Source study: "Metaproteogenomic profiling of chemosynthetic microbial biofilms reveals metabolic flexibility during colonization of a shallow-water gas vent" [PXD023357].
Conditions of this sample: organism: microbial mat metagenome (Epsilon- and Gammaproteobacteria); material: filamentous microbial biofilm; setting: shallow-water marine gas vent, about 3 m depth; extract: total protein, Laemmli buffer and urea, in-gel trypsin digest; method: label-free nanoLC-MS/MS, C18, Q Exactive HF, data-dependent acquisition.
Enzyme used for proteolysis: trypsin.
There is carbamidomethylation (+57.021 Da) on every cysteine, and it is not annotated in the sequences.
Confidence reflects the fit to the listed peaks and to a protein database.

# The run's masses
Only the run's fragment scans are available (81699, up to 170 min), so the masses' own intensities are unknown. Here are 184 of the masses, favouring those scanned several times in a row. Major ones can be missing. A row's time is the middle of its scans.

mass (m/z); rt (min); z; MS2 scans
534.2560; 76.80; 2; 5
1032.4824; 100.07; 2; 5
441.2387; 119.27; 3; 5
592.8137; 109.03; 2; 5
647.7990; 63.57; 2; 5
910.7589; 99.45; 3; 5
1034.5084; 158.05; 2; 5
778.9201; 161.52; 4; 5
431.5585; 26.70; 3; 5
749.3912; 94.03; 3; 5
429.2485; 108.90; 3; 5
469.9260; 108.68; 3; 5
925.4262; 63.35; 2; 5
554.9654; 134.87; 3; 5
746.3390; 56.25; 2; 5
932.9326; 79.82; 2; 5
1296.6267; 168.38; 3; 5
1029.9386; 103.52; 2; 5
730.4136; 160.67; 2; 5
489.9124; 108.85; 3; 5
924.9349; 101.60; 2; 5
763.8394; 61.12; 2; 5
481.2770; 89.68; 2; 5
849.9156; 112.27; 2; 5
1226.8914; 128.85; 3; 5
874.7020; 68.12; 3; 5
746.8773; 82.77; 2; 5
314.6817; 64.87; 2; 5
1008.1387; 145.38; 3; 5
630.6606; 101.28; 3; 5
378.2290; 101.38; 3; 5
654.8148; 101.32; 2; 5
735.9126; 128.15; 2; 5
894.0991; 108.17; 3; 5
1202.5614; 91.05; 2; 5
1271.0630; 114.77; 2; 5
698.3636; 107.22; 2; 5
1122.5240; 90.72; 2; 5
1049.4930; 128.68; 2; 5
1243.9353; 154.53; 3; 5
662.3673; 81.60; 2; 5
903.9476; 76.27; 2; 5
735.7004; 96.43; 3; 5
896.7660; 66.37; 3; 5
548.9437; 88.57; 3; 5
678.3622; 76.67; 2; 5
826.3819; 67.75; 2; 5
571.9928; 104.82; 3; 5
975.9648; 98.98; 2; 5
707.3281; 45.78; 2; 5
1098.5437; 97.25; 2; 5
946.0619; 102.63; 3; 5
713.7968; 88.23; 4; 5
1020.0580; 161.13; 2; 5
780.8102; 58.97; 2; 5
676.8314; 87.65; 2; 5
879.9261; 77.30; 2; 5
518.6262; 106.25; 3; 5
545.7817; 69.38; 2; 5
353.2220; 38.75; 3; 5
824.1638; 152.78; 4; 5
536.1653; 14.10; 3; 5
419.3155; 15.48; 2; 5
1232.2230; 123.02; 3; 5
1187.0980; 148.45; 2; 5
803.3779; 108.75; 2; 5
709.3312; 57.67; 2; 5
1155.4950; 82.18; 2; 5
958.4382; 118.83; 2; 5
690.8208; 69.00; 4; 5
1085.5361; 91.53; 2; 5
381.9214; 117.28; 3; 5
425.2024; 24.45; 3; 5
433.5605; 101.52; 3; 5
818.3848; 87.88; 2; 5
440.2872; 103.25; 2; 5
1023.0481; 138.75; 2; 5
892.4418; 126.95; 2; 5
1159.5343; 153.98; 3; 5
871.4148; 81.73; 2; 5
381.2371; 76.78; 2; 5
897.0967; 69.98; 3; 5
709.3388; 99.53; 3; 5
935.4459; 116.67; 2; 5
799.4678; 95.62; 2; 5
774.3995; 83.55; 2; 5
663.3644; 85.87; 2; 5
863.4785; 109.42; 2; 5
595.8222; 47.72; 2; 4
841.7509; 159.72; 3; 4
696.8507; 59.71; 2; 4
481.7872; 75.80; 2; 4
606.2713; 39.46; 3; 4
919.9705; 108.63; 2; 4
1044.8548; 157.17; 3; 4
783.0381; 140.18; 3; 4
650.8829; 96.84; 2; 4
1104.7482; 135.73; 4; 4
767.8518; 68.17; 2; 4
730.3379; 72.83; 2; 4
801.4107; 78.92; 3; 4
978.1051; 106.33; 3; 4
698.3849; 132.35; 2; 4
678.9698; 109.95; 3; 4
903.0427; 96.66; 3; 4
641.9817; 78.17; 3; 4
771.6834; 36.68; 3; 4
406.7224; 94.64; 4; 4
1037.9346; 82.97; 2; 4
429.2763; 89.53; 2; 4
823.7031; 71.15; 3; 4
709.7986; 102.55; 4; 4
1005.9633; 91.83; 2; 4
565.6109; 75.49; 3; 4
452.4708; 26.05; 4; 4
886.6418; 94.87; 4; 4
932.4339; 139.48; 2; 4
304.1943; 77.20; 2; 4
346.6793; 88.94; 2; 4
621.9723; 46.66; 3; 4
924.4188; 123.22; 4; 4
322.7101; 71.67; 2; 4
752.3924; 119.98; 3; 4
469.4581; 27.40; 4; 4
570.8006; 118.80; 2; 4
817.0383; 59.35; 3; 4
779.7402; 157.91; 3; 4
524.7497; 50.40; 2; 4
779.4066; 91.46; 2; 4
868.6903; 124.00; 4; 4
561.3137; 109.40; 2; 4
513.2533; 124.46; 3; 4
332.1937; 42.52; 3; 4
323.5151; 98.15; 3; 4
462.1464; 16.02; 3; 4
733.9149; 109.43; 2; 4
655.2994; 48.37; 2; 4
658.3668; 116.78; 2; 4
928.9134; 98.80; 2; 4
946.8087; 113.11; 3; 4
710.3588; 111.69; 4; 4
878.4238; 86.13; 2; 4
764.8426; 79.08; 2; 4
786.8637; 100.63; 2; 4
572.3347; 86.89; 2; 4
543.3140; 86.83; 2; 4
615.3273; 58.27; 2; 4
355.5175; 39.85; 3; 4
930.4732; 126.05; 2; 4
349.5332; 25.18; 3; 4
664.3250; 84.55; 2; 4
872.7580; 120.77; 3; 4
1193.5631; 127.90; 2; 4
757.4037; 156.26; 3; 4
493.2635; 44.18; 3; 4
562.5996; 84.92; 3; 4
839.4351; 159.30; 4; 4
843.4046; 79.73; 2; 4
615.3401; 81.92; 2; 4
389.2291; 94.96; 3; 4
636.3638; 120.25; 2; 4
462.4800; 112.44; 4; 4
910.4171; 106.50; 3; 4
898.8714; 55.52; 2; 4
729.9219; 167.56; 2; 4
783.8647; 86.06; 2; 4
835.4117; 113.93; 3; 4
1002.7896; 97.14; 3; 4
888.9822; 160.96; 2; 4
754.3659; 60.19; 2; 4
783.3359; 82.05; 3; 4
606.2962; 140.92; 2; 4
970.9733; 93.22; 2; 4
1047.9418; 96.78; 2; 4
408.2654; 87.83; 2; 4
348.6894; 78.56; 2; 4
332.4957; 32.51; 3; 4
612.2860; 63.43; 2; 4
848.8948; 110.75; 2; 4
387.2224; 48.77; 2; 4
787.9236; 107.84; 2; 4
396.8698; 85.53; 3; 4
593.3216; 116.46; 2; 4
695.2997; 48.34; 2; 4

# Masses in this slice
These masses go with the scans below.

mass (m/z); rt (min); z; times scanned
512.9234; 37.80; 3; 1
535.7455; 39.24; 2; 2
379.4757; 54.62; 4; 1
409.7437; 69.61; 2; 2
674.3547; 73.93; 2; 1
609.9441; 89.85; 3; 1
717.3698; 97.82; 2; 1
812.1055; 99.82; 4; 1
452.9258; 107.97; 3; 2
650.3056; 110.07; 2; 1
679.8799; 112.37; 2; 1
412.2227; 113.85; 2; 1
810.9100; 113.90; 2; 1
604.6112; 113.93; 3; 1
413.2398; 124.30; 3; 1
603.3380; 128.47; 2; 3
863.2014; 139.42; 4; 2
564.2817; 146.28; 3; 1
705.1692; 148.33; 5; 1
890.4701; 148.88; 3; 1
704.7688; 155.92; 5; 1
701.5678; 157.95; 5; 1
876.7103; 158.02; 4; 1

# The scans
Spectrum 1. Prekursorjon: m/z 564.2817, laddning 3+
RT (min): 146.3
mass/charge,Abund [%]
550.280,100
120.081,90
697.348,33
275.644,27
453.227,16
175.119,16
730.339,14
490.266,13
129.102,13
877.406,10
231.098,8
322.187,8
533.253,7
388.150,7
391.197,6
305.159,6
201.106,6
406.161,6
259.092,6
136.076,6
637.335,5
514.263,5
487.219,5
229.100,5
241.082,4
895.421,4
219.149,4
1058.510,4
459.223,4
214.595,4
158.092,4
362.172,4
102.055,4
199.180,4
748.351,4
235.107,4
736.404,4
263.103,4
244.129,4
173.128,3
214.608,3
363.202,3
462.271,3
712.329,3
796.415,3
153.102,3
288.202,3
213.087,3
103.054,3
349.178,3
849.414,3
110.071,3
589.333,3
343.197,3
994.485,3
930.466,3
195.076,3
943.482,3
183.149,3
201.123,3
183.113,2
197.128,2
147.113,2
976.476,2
Fragment matches:
mz,ion
102.06,a1
120.08,imm(F)
158.09,y1-NH3
175.12,y1
201.11,int(PM-CO)
229.10,int(PM)
231.10,a2
235.11,int(DF-CO)
241.08,b2-H2O
244.13,int(KD)
259.09,b2
263.10,int(DF)
275.64,y4²⁺
305.16,y2-NH3
322.19,y2
343.20,int(VKD)
349.18,y5²⁺
362.17,int(DFV)
388.15,b3-H2O
391.20,int(KDF)
406.16,b3
453.23,y3
487.22,b4-H2O
490.27,int(FVKD)
533.25,y4-NH3
550.28,y4
697.35,y5
730.34,b6-H2O
748.35,b6
796.42,y6
877.41,b7-H2O
895.42,b7
943.48,y7
976.48,b8-H2O
994.49,b8
1058.51,y8
Peptide call: EEFVKDFVFPMFR
ID confidence: high

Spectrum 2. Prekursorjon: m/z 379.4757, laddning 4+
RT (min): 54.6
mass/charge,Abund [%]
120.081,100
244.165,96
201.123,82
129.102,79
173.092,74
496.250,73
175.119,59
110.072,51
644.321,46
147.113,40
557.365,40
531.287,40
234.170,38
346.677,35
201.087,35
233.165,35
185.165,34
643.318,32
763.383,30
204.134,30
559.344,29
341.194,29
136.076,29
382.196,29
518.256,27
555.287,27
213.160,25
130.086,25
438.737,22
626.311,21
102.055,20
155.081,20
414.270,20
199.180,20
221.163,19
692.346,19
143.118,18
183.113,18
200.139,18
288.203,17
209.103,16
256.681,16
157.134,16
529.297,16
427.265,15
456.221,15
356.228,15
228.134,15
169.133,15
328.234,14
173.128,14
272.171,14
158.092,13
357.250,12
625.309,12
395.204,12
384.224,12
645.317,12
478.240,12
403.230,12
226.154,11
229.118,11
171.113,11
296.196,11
Fragment matches:
mz,ion
110.07,imm(H)
129.10,y1-H2O
130.09,y1-NH3
147.11,y1
204.13,y2
226.15,b4-H2O²⁺
328.23,a3
341.19,y3
346.68,y6²⁺
356.23,b3
382.20,y7²⁺
427.27,int(KNIA)
438.74,y8²⁺
456.22,y4
555.29,y5
692.35,y6
763.38,y7
Peptide call: IKNIAVIAHVDHGK
ID confidence: high

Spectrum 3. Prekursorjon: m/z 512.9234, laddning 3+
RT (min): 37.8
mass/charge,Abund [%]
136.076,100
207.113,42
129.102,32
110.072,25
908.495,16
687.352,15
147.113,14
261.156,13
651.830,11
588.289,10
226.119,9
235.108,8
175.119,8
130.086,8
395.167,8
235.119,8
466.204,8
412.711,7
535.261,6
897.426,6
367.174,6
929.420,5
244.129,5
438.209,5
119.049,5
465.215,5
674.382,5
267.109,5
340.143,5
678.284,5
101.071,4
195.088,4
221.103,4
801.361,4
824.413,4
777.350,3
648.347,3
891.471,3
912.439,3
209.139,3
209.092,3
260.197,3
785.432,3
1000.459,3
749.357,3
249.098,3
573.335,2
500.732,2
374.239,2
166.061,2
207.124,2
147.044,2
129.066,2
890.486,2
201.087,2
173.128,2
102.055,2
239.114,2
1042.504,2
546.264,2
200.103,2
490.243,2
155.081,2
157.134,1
Fragment matches:
mz,ion
101.07,imm(Q)
102.06,imm(E)
110.07,imm(H)
129.07,int(AG)
129.10,y1-H2O
130.09,y1-NH3
136.08,imm(Y)
147.11,y1
200.10,int(AQ)
201.09,int(AE)
207.11,a2
207.12,int(HP-CO)
221.10,int(HT-H2O)
235.11,b2
235.12,int(HP)
239.11,int(HT)
244.13,y2-NH3
249.10,int(EH-H2O)
261.16,y2
267.11,int(EH)
374.24,y3
395.17,int(GAEH)
438.21,int(HTAQ)
535.26,int(PHTAQ)
573.34,y5
648.35,int(PHTAQI)
651.83,y12²⁺
674.38,y6
687.35,y13²⁺
890.49,y8-H2O
891.47,y8-NH3
908.50,y8
Peptide call: YAGAEHPHTAQINK
ID confidence: high

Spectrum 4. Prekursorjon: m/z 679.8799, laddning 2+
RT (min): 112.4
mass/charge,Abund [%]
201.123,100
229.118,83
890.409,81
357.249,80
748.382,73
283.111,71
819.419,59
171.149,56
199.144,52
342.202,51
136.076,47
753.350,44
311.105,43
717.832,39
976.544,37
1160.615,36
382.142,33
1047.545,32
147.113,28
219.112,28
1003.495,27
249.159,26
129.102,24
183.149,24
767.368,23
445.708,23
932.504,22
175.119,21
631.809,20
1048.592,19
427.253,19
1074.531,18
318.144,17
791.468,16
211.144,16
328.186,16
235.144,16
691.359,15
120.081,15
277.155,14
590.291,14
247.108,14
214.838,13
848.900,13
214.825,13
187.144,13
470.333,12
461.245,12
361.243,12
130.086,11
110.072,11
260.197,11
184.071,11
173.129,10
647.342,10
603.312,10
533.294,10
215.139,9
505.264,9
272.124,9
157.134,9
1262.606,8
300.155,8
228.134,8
Fragment matches:
mz,ion
129.10,y1-H2O
130.09,y1-NH3
147.11,y1
171.15,a2
199.14,b2
300.16,int(DLA)
328.19,int(VLD)
342.20,int(LDL)
361.24,y3
427.25,b4
533.29,y5
691.36,y7
748.38,y8
819.42,y9
932.50,y10
1160.62,y12
Peptide call: VVLDLAGGTGDLTK
ID confidence: high

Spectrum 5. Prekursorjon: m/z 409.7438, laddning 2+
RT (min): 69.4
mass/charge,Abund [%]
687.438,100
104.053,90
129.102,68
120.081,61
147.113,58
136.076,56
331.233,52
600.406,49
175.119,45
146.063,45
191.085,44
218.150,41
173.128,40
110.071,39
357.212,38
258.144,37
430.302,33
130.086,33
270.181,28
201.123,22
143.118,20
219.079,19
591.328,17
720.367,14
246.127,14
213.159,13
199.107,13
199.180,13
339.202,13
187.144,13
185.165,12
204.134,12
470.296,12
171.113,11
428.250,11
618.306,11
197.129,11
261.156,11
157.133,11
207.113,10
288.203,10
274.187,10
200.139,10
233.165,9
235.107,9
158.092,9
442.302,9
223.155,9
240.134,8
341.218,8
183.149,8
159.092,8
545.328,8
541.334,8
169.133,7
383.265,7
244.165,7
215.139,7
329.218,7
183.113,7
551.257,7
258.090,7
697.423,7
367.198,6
Fragment matches:
mz,ion
104.05,imm(M)
129.10,y1-H2O
130.09,y1-NH3
147.11,y1
191.09,a2
200.14,y2-H2O
201.12,y2-NH3
218.15,y2
219.08,b2
240.13,int(SGI-H2O)
258.09,b3-H2O
258.14,int(SGI)
270.18,int(GIV)
331.23,y3
357.21,int(SGIV)
383.27,int(GIVL)
430.30,y4
600.41,y6
687.44,y7
Peptide call: MSGIVLAK
ID confidence: fairly high

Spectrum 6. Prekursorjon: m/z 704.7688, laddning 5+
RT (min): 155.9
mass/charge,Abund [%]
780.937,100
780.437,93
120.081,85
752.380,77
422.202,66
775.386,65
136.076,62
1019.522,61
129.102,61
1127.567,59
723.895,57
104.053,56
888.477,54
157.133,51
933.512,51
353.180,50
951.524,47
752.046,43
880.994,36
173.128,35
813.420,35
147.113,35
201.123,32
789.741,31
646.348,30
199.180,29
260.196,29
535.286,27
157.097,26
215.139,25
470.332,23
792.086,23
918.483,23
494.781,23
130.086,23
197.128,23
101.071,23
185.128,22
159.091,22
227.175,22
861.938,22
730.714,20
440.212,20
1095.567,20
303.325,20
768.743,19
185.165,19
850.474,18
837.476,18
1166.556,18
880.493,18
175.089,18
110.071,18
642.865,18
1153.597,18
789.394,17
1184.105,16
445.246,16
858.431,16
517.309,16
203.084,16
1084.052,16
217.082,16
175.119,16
Fragment matches:
mz,ion
101.07,imm(Q)
104.05,imm(M)
110.07,imm(H)
129.10,a2
130.09,y1-NH3
147.11,y1
157.10,b2
517.31,y4
646.35,y5
752.05,y19³⁺
752.38,y19³⁺ isotope
789.74,y20³⁺
813.42,y21³⁺
850.47,b9
861.94,y14²⁺
918.48,y15²⁺
933.51,b10-H2O
951.52,b10
1019.52,y17²⁺
1084.05,y18²⁺
1095.57,y19-CH4SO²⁺
1127.57,y19²⁺
1153.60,b12
1184.11,y20²⁺
Peptide call: VGVLHSLSGTMAISETTLKDTMLM(ox)LIDEQNKK
ID confidence: low
Other possibilities: VGVLHSLSGTMAISETTLKDTM(ox)LMLIDEQNKK (very low)

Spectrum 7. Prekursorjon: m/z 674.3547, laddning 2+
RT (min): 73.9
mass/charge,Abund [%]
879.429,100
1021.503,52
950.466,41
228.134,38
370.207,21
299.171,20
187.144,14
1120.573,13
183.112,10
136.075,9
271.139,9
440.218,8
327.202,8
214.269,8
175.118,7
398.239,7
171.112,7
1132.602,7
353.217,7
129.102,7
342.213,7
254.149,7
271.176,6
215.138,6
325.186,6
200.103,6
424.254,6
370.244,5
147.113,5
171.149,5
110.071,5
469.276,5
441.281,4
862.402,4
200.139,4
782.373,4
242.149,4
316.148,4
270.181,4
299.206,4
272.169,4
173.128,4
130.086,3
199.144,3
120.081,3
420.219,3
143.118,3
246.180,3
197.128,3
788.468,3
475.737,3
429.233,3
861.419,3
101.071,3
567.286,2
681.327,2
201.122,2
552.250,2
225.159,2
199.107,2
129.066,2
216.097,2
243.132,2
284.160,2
Fragment matches:
mz,ion
101.07,a2
120.08,imm(F)
129.07,b2
143.12,int(AV-CO)
171.11,int(AV)
171.15,int(VV-CO)
175.12,y1
199.11,int(PT)
199.14,int(VV)
200.14,a3
216.10,int(TN)
228.13,b3
242.15,int(VAA)
270.18,int(AVV)
299.21,a4
327.20,b4
370.24,a5
398.24,b5
420.22,y4
440.22,y8²⁺
441.28,a6
469.28,b6
475.74,y9²⁺
567.29,y5
681.33,y6
782.37,y7
861.42,y8-H2O
862.40,y8-NH3
879.43,y8
950.47,y9
1021.50,y10
1120.57,y11
Peptide call: GAVVAAPTNFSGTR
ID confidence: high

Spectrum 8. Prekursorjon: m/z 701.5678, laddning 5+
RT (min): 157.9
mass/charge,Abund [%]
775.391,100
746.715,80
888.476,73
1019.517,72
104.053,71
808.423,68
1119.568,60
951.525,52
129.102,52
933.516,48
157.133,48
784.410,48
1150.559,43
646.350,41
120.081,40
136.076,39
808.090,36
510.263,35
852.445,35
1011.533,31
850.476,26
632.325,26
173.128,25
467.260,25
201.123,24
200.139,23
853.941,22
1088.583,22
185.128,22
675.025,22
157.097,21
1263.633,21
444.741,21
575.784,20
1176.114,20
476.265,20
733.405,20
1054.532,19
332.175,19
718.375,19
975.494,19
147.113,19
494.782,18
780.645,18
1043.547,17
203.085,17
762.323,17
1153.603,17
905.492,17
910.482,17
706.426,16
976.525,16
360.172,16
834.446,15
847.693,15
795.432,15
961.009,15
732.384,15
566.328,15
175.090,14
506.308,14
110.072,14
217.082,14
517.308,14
Fragment matches:
mz,ion
104.05,imm(M)
110.07,imm(H)
129.10,a2
147.11,y1
157.10,b2
157.13,int(AI-CO)
173.13,int(SL-CO)
175.09,int(MA-CO)
185.13,int(AI)
201.12,int(SL)
203.09,int(MA)
217.08,int(SE)
467.26,b10-H2O²⁺
476.27,b10²⁺
506.31,b5
517.31,y4
646.35,y5
706.43,b7
732.38,y12²⁺
746.72,y19³⁺
784.41,y20³⁺
808.09,y21³⁺
808.42,y21³⁺ isotope
850.48,b9
853.94,y14²⁺
910.48,y15²⁺
933.52,b10-H2O
951.53,b10
961.01,y16²⁺
1011.53,y17²⁺
1119.57,y19²⁺
1153.60,b12
1176.11,y20²⁺
Peptide call: VGVLHSLSGTMAISETTLKDTMLMLIDEQNKK
ID confidence: high

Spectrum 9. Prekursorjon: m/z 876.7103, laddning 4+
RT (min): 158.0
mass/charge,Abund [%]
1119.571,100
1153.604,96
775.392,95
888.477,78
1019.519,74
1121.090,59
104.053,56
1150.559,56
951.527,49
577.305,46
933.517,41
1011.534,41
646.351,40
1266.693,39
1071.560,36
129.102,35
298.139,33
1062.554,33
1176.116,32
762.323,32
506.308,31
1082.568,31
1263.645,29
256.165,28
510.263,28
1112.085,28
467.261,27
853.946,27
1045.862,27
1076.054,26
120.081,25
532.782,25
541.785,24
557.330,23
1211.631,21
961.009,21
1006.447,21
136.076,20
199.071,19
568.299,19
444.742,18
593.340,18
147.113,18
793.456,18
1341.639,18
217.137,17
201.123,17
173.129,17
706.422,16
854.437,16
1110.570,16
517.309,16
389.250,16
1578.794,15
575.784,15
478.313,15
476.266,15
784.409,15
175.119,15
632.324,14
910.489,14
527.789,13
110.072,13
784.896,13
Same neutral mass as scan 8, in a different charge state and at about the same time. Recurring here: scan 8's y5, y14²⁺, y15²⁺, y16²⁺, y17²⁺, y19²⁺, y20²⁺ and y20³⁺.
Fragment matches:
mz,ion
104.05,imm(M)
110.07,imm(H)
129.10,a2
147.11,y1
173.13,int(SL-CO)
201.12,int(SL)
256.17,b3
389.25,y3
467.26,b10-H2O²⁺
476.27,b10²⁺
478.31,a5
506.31,b5
517.31,y4
532.78,b11-H2O²⁺
541.79,b11²⁺
568.30,b12-H2O²⁺
577.31,b12²⁺
593.34,b6
646.35,y5
706.42,b7
784.41,y20³⁺
793.46,b8
853.95,y14²⁺
910.49,y15²⁺
933.52,b10-H2O
951.53,b10
961.01,y16²⁺
1011.53,y17²⁺
1045.86,y28³⁺
1062.55,b21-H2O²⁺
1071.56,b21²⁺
1076.05,y18²⁺
1082.57,b11
1110.57,y19-H2O²⁺
1119.57,y19²⁺
1153.60,b12
1176.12,y20²⁺
1211.63,y21²⁺
1266.69,b13
1578.79,y13
Peptide call: VGVLHSLSGTMAISETTLKDTMLMLIDEQNKK
ID confidence: high

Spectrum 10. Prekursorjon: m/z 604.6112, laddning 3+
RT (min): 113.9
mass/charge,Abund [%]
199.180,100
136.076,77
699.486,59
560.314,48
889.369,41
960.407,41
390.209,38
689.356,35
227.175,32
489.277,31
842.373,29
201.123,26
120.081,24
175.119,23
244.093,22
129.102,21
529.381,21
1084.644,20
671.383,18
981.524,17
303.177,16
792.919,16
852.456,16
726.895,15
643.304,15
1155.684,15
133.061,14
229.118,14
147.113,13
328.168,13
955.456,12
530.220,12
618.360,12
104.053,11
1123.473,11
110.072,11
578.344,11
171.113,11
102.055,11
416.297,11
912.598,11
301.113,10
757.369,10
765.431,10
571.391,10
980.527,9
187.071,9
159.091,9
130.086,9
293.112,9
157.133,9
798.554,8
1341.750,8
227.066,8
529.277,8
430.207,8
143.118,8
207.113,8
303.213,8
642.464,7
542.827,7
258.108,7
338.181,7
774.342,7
Fragment matches:
mz,ion
102.06,a1
104.05,imm(M)
136.08,imm(Y)
175.12,y1
303.18,y3
390.21,y4
489.28,y5
530.22,b4
560.31,y6
643.30,b5
689.36,y7
774.34,b6
889.37,b7
960.41,b8
1123.47,b9
Peptide call: EREDLMDAYEAVSGAR
ID confidence: high

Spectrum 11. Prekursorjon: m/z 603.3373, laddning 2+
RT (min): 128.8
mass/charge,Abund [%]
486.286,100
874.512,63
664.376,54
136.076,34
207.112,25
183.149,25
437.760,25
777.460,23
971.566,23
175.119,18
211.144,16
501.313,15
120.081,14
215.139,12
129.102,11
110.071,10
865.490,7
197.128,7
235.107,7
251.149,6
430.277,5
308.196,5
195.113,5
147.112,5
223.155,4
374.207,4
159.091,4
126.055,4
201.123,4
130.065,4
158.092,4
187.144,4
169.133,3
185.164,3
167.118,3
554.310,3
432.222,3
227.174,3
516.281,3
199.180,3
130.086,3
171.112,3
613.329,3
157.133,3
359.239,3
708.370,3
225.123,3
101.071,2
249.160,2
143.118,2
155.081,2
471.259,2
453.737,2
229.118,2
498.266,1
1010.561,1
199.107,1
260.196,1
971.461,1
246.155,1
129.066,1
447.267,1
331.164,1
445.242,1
Fragment matches:
mz,ion
136.08,imm(Y)
158.09,y1-NH3
167.12,int(PP-CO)
175.12,y1
183.15,int(PI-CO)
195.11,int(PP)
207.11,a2
211.14,int(PI)
235.11,b2
246.16,y2
308.20,int(PPI)
359.24,y3
374.21,int(PIY)
430.28,y4
437.76,y8²⁺
445.24,int(PIYA)
471.26,int(YPPI)
486.29,y9²⁺
501.31,y5
516.28,int(PIYAA)
613.33,int(PPIYAA)
664.38,y6
777.46,y7
874.51,y8
971.57,y9
Peptide call: AYPPIYAALAR
ID confidence: high

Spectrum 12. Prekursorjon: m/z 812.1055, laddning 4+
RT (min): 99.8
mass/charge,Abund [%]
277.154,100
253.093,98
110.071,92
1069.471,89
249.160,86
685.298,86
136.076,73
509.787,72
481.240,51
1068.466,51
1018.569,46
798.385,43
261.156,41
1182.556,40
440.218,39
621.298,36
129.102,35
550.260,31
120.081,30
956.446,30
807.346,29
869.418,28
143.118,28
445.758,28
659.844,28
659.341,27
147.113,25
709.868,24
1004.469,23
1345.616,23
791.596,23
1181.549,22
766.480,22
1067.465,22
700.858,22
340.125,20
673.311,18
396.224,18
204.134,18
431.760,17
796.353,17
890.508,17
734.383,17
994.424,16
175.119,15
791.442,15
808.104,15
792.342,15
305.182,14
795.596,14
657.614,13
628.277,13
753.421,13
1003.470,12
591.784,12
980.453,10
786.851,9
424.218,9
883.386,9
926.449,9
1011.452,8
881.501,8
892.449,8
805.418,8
Fragment matches: no ion series assigned
Peptide call: no reliable match

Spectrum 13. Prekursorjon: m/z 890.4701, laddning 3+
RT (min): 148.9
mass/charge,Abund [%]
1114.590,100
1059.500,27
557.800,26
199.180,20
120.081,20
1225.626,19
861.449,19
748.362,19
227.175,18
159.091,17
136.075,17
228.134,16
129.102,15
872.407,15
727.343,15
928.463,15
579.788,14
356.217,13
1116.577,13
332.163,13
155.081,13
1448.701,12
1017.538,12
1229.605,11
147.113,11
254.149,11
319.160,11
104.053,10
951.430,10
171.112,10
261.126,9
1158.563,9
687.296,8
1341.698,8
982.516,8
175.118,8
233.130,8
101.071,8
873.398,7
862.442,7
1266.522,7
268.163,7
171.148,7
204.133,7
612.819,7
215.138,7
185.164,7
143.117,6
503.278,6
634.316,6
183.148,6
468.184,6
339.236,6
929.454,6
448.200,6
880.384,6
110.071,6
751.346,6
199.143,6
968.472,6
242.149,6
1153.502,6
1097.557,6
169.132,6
Fragment matches:
mz,ion
101.07,imm(Q)
104.05,imm(M)
129.10,y1-H2O
143.12,int(VA-CO)
147.11,y1
155.08,int(PG)
171.11,int(VA)
171.15,int(VV-CO)
199.14,int(VV)
199.18,a2
227.18,b2
228.13,int(VQ)
242.15,int(LQ)
254.15,int(PGV)
356.22,b3
503.28,y4
557.80,y10²⁺
612.82,y11-H2O²⁺
634.32,y5
748.36,y6
861.45,y7
928.46,b8
1017.54,y9
1059.50,b9
1097.56,y10-NH3
1114.59,y10
1158.56,b10
1225.63,y11-NH3
1229.61,b11
1341.70,y12
Peptide call: ILEIDTENMVAVVQPGVINMDLQK
ID confidence: high

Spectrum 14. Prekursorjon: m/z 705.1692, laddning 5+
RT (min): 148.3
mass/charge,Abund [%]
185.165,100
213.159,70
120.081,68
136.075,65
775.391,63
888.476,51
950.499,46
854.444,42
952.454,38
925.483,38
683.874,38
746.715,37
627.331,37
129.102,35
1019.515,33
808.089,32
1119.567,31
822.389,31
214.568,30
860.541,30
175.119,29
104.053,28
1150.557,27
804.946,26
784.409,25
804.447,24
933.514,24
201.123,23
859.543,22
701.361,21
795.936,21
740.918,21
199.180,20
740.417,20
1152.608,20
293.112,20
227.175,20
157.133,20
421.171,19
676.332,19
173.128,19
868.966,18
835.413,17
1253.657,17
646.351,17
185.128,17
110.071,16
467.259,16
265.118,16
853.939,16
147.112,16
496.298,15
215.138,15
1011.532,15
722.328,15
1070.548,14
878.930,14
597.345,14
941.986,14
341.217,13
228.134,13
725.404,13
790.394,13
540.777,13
Fragment matches:
mz,ion
104.05,imm(M)
110.07,imm(H)
129.10,a2
147.11,y1
467.26,b10-H2O²⁺
540.78,b11-H2O²⁺
646.35,y5
701.36,precursor-NH3⁵⁺
746.72,y19³⁺
784.41,y20³⁺
808.09,y21³⁺
853.94,y14²⁺
854.44,y14²⁺ isotope
933.51,b10-H2O
1011.53,y17²⁺
1070.55,b21-H2O²⁺
1119.57,y19²⁺
Peptide call: VGVLHSLSGTM(ox)AISETTLKDTMLMLIDEQNKK with an M+2 precursor
ID confidence: low

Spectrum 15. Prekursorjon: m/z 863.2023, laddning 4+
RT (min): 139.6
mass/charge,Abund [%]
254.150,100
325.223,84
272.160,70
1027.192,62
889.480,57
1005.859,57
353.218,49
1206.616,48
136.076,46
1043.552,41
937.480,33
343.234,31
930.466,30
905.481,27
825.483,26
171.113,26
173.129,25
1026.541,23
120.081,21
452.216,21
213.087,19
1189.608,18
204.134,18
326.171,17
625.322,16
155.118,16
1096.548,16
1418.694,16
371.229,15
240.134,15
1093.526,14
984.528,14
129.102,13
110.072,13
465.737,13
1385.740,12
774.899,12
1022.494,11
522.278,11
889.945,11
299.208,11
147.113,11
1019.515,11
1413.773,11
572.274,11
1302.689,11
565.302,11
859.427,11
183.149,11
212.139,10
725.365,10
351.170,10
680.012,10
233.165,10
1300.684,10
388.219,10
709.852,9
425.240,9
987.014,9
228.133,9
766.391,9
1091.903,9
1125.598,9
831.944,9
Fragment matches: no ion series assigned
Peptide call: no peptide assigned

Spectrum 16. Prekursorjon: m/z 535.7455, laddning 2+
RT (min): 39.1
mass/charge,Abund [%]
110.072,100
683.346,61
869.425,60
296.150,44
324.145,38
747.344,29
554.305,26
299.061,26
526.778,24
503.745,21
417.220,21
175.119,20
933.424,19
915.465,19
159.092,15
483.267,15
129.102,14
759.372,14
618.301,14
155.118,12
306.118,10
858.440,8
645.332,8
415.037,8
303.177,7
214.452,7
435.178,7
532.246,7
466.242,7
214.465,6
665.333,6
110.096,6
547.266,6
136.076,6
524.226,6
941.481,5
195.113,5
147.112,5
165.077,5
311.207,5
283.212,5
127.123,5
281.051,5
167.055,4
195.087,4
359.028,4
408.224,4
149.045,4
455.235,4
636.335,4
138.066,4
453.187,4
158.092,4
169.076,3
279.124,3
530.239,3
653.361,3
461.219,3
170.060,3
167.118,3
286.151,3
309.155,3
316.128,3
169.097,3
Fragment matches: no ion series assigned
Peptide call: no peptide assigned

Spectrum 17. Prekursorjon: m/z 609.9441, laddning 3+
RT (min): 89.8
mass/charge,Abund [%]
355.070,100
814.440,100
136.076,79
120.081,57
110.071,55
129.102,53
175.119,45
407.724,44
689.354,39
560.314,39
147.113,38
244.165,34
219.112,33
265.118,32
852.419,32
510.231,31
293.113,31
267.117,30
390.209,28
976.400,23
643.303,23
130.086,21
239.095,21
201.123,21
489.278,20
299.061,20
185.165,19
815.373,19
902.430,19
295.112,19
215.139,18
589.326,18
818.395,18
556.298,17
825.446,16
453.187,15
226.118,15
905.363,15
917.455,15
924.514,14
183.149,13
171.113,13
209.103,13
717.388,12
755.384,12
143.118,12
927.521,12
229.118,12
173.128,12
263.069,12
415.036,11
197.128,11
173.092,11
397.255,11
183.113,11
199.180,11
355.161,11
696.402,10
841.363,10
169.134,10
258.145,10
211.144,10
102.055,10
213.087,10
Compared with scan 10, this peptide measures about 16.00 Da heavier. Shared peaks include scan 10's b5, y1, y4, y5, y6 and y7. Moved by the same mass: scan 10's b7 to 905.36, b8 to 976.40.
Fragment matches:
mz,ion
102.06,a1
136.08,imm(Y)
175.12,y1
258.15,int(AVS)
390.21,y4
453.19,b7²⁺
489.28,y5
560.31,y6
643.30,b5
689.35,y7
841.36,b7-CH4SO
852.42,y8
905.36,b7
976.40,b8
Peptide call: EREDLM(ox)DAYEAVSGAR
ID confidence: high

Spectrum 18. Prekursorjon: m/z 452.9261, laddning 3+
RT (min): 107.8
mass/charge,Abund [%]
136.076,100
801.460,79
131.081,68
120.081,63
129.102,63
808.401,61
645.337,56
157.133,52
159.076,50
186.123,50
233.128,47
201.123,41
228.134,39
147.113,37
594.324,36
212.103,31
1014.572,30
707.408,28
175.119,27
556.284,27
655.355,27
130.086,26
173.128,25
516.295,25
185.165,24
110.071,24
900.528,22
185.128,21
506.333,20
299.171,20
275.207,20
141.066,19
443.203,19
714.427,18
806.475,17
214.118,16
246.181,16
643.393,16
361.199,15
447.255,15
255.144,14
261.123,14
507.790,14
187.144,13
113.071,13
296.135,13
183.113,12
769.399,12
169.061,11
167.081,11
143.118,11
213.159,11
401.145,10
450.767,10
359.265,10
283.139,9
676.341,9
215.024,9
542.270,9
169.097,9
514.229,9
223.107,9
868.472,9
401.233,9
Fragment matches:
mz,ion
110.07,imm(H)
120.08,imm(F)
129.10,y1-H2O
130.09,y1-NH3
131.08,a2
141.07,b2-H2O
147.11,y1
159.08,b2
212.10,b3-H2O
246.18,y2
296.14,int(SAH)
299.17,int(ALN)
359.27,y3
401.23,y7²⁺
443.20,int(SAHF)
450.77,y8²⁺
506.33,y4
507.79,y9²⁺
643.39,y5
714.43,y6
801.46,y7
900.53,y8
1014.57,y9
Peptide call: ASALNVSAHFLVK
ID confidence: high

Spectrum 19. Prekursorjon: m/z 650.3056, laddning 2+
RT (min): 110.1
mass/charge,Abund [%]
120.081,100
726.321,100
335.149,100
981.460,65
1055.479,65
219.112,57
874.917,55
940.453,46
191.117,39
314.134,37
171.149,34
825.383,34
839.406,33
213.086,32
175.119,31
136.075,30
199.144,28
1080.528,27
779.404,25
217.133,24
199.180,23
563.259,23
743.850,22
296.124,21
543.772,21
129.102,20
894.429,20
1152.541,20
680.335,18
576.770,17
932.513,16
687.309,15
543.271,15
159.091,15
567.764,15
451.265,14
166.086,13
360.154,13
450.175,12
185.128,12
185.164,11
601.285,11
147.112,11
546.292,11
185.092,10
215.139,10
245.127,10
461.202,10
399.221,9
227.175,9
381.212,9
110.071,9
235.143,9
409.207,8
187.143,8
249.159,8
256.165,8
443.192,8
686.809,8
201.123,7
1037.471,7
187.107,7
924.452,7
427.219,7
Fragment matches:
mz,ion
120.08,imm(F)
136.08,imm(Y)
175.12,y1
185.09,int(PD-CO)
187.14,int(TI-CO)
213.09,int(PD)
215.14,int(TI)
217.13,a2
245.13,b2
296.12,int(PDT-H2O)
314.13,int(PDT)
335.15,y2
360.15,b3
427.22,int(PDTI)
443.19,b4-H2O
450.18,y3
461.20,b4
563.26,y4
567.76,y9-H2O²⁺
576.77,y9²⁺
726.32,y5
839.41,y6
940.45,y7
1037.47,y8-H2O
1055.48,y8
1152.54,y9
Peptide call: FPDTIYIDCR
ID confidence: high
Apparently also in the isolation window: FAVSDVNDLYR, 2+, precursor 649.82. Ions: b2 219.11, y3 451.27, y5 680.34, y6 779.40, y7 894.43, y8 981.46, y9 1080.53

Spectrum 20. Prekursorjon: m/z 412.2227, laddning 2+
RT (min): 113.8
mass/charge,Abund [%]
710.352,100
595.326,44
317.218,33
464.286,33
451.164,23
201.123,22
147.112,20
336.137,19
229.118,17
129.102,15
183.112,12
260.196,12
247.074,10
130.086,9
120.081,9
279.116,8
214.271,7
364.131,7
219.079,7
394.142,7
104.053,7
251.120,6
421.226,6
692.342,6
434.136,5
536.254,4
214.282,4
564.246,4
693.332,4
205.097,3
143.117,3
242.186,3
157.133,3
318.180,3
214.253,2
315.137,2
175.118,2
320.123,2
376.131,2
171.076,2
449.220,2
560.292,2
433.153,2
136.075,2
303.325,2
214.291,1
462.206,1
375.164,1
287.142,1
Fragment matches:
mz,ion
104.05,imm(M)
120.08,imm(F)
129.10,y1-H2O
130.09,y1-NH3
147.11,y1
201.12,a2
205.10,int(FG)
219.08,int(DM-CO)
229.12,b2
242.19,y2-H2O
247.07,int(DM)
251.12,int(MF-CO)
260.20,y2
279.12,int(MF)
317.22,y3
318.18,int(FGI)
336.14,int(MFG)
394.14,int(DMF)
449.22,int(MFGI)
451.16,int(DMFG)
464.29,y4
536.25,a5
564.25,b5
595.33,y5
692.34,y6-H2O
693.33,y6-NH3
710.35,y6
Peptide call: IDMFGIK
ID confidence: high

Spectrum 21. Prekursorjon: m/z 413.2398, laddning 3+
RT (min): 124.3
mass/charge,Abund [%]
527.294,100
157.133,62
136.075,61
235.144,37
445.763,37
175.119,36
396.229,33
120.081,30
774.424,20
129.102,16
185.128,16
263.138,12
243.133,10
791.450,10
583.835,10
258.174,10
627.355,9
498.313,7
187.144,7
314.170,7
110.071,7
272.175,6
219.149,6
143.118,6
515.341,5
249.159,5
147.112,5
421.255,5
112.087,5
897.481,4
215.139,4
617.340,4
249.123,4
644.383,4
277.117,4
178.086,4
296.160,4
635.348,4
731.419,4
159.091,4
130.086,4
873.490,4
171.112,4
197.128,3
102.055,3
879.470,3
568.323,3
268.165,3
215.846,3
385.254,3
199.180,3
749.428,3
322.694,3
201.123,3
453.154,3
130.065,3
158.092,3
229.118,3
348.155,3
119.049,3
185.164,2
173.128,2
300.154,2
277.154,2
Fragment matches:
mz,ion
102.06,imm(E)
112.09,imm(R-NH3)
120.08,imm(F)
136.08,imm(Y)
157.13,a2
158.09,y1-NH3
175.12,y1
185.13,b2
235.14,int(YV-CO)
249.12,int(FE-CO)
249.16,int(LY-CO)
258.17,y4²⁺
263.14,int(YV)
277.12,int(FE)
277.15,int(LY)
296.16,int(EAL-H2O)
314.17,int(EAL)
322.69,y5²⁺
348.16,int(FEA)
396.23,y6²⁺
445.76,y7²⁺
498.31,y4-NH3
515.34,y4
527.29,y8²⁺
583.84,y9²⁺
627.36,y5-NH3
644.38,y5
774.42,y6-NH3
791.45,y6
873.49,y7-NH3
Peptide call: ALYVFEALRR
ID confidence: high

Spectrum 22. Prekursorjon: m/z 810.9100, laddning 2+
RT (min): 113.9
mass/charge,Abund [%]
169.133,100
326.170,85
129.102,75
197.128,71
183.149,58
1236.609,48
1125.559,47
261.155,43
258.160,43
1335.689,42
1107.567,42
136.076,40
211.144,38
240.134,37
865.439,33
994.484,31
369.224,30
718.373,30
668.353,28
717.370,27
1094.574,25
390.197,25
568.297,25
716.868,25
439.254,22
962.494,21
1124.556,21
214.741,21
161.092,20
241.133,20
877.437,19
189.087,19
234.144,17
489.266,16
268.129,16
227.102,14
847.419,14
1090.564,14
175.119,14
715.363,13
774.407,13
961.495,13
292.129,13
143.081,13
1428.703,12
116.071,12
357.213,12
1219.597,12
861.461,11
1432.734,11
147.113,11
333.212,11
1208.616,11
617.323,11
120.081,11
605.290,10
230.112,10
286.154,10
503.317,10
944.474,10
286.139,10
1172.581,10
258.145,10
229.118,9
Fragment matches:
mz,ion
120.08,imm(F)
161.09,a2
189.09,b2
258.15,a3
261.16,y2
268.13,b3-H2O
286.14,b3
326.17,int(PVE)
357.21,int(VEK)
390.20,y3
439.25,int(PVEL)
489.27,y4
568.30,int(PVELE)
617.32,y5
715.36,int(PVELEF)
716.87,y12²⁺
717.37,y12²⁺ isotope
718.37,y6
865.44,y7
994.48,y8
1107.57,y9
1236.61,y10
1335.69,y11
1432.73,y12
Peptide call: STPVELEFTQVEKN
ID confidence: high

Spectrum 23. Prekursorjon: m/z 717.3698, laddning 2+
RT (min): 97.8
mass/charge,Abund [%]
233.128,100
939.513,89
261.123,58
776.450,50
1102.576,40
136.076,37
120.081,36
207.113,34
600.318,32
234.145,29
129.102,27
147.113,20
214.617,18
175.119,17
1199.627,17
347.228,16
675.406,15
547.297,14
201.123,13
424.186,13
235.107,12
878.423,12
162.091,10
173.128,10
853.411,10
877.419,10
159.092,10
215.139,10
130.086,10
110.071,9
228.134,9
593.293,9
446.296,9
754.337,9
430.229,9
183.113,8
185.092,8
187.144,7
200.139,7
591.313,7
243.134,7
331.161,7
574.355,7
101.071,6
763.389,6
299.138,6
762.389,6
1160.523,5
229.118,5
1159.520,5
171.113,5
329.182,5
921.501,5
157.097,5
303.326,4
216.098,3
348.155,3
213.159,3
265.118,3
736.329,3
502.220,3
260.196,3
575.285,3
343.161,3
Fragment matches:
mz,ion
101.07,imm(Q)
120.08,imm(F)
129.10,y1-H2O
130.09,y1-NH3
136.08,imm(Y)
147.11,y1
157.10,int(SP-CO)
173.13,int(IS-CO)
183.11,int(IS-H2O)
185.09,int(SP)
200.14,int(QV-CO)
201.12,int(IS)
207.11,a2
213.16,int(VI)
228.13,int(QV)
233.13,int(PY-CO)
234.15,y2
235.11,b2
261.12,int(PY)
265.12,int(YT)
329.18,int(TQV)
331.16,int(TTQ)
347.23,y3
348.16,int(SPY)
424.19,int(PYY)
430.23,int(TTQV)
446.30,y4
574.36,y5
591.31,y10-H2O²⁺
600.32,y10²⁺
675.41,y6
754.34,int(PYYTTQ)
776.45,y7
921.50,y8-H2O
939.51,y8
1102.58,y9
1199.63,y10
Peptide call: FSPYYTTQVISK
ID confidence: high

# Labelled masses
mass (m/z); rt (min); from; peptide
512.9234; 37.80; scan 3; YAGAEHPHTAQINK
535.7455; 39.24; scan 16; unknown
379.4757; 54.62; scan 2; IKNIAVIAHVDHGK
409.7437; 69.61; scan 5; MSGIVLAK
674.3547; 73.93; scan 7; GAVVAAPTNFSGTR
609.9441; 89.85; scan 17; EREDLM(ox)DAYEAVSGAR
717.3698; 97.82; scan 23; FSPYYTTQVISK
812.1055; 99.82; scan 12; unknown
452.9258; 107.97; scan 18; ASALNVSAHFLVK
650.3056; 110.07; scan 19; FPDTIYIDCR
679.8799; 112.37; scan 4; VVLDLAGGTGDLTK
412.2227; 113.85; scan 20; IDMFGIK
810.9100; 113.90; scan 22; STPVELEFTQVEKN
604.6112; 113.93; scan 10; EREDLMDAYEAVSGAR
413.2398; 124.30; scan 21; ALYVFEALRR
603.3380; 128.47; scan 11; AYPPIYAALAR
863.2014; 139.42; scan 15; unknown
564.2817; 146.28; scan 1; EEFVKDFVFPMFR
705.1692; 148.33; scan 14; VGVLHSLSGTM(ox)AISETTLKDTMLMLIDEQNKK with an M+2 precursor (uncertain)
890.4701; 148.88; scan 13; ILEIDTENMVAVVQPGVINMDLQK
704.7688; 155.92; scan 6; VGVLHSLSGTMAISETTLKDTMLM(ox)LIDEQNKK (site uncertain)
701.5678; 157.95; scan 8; VGVLHSLSGTMAISETTLKDTMLMLIDEQNKK
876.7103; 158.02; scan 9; VGVLHSLSGTMAISETTLKDTMLMLIDEQNKK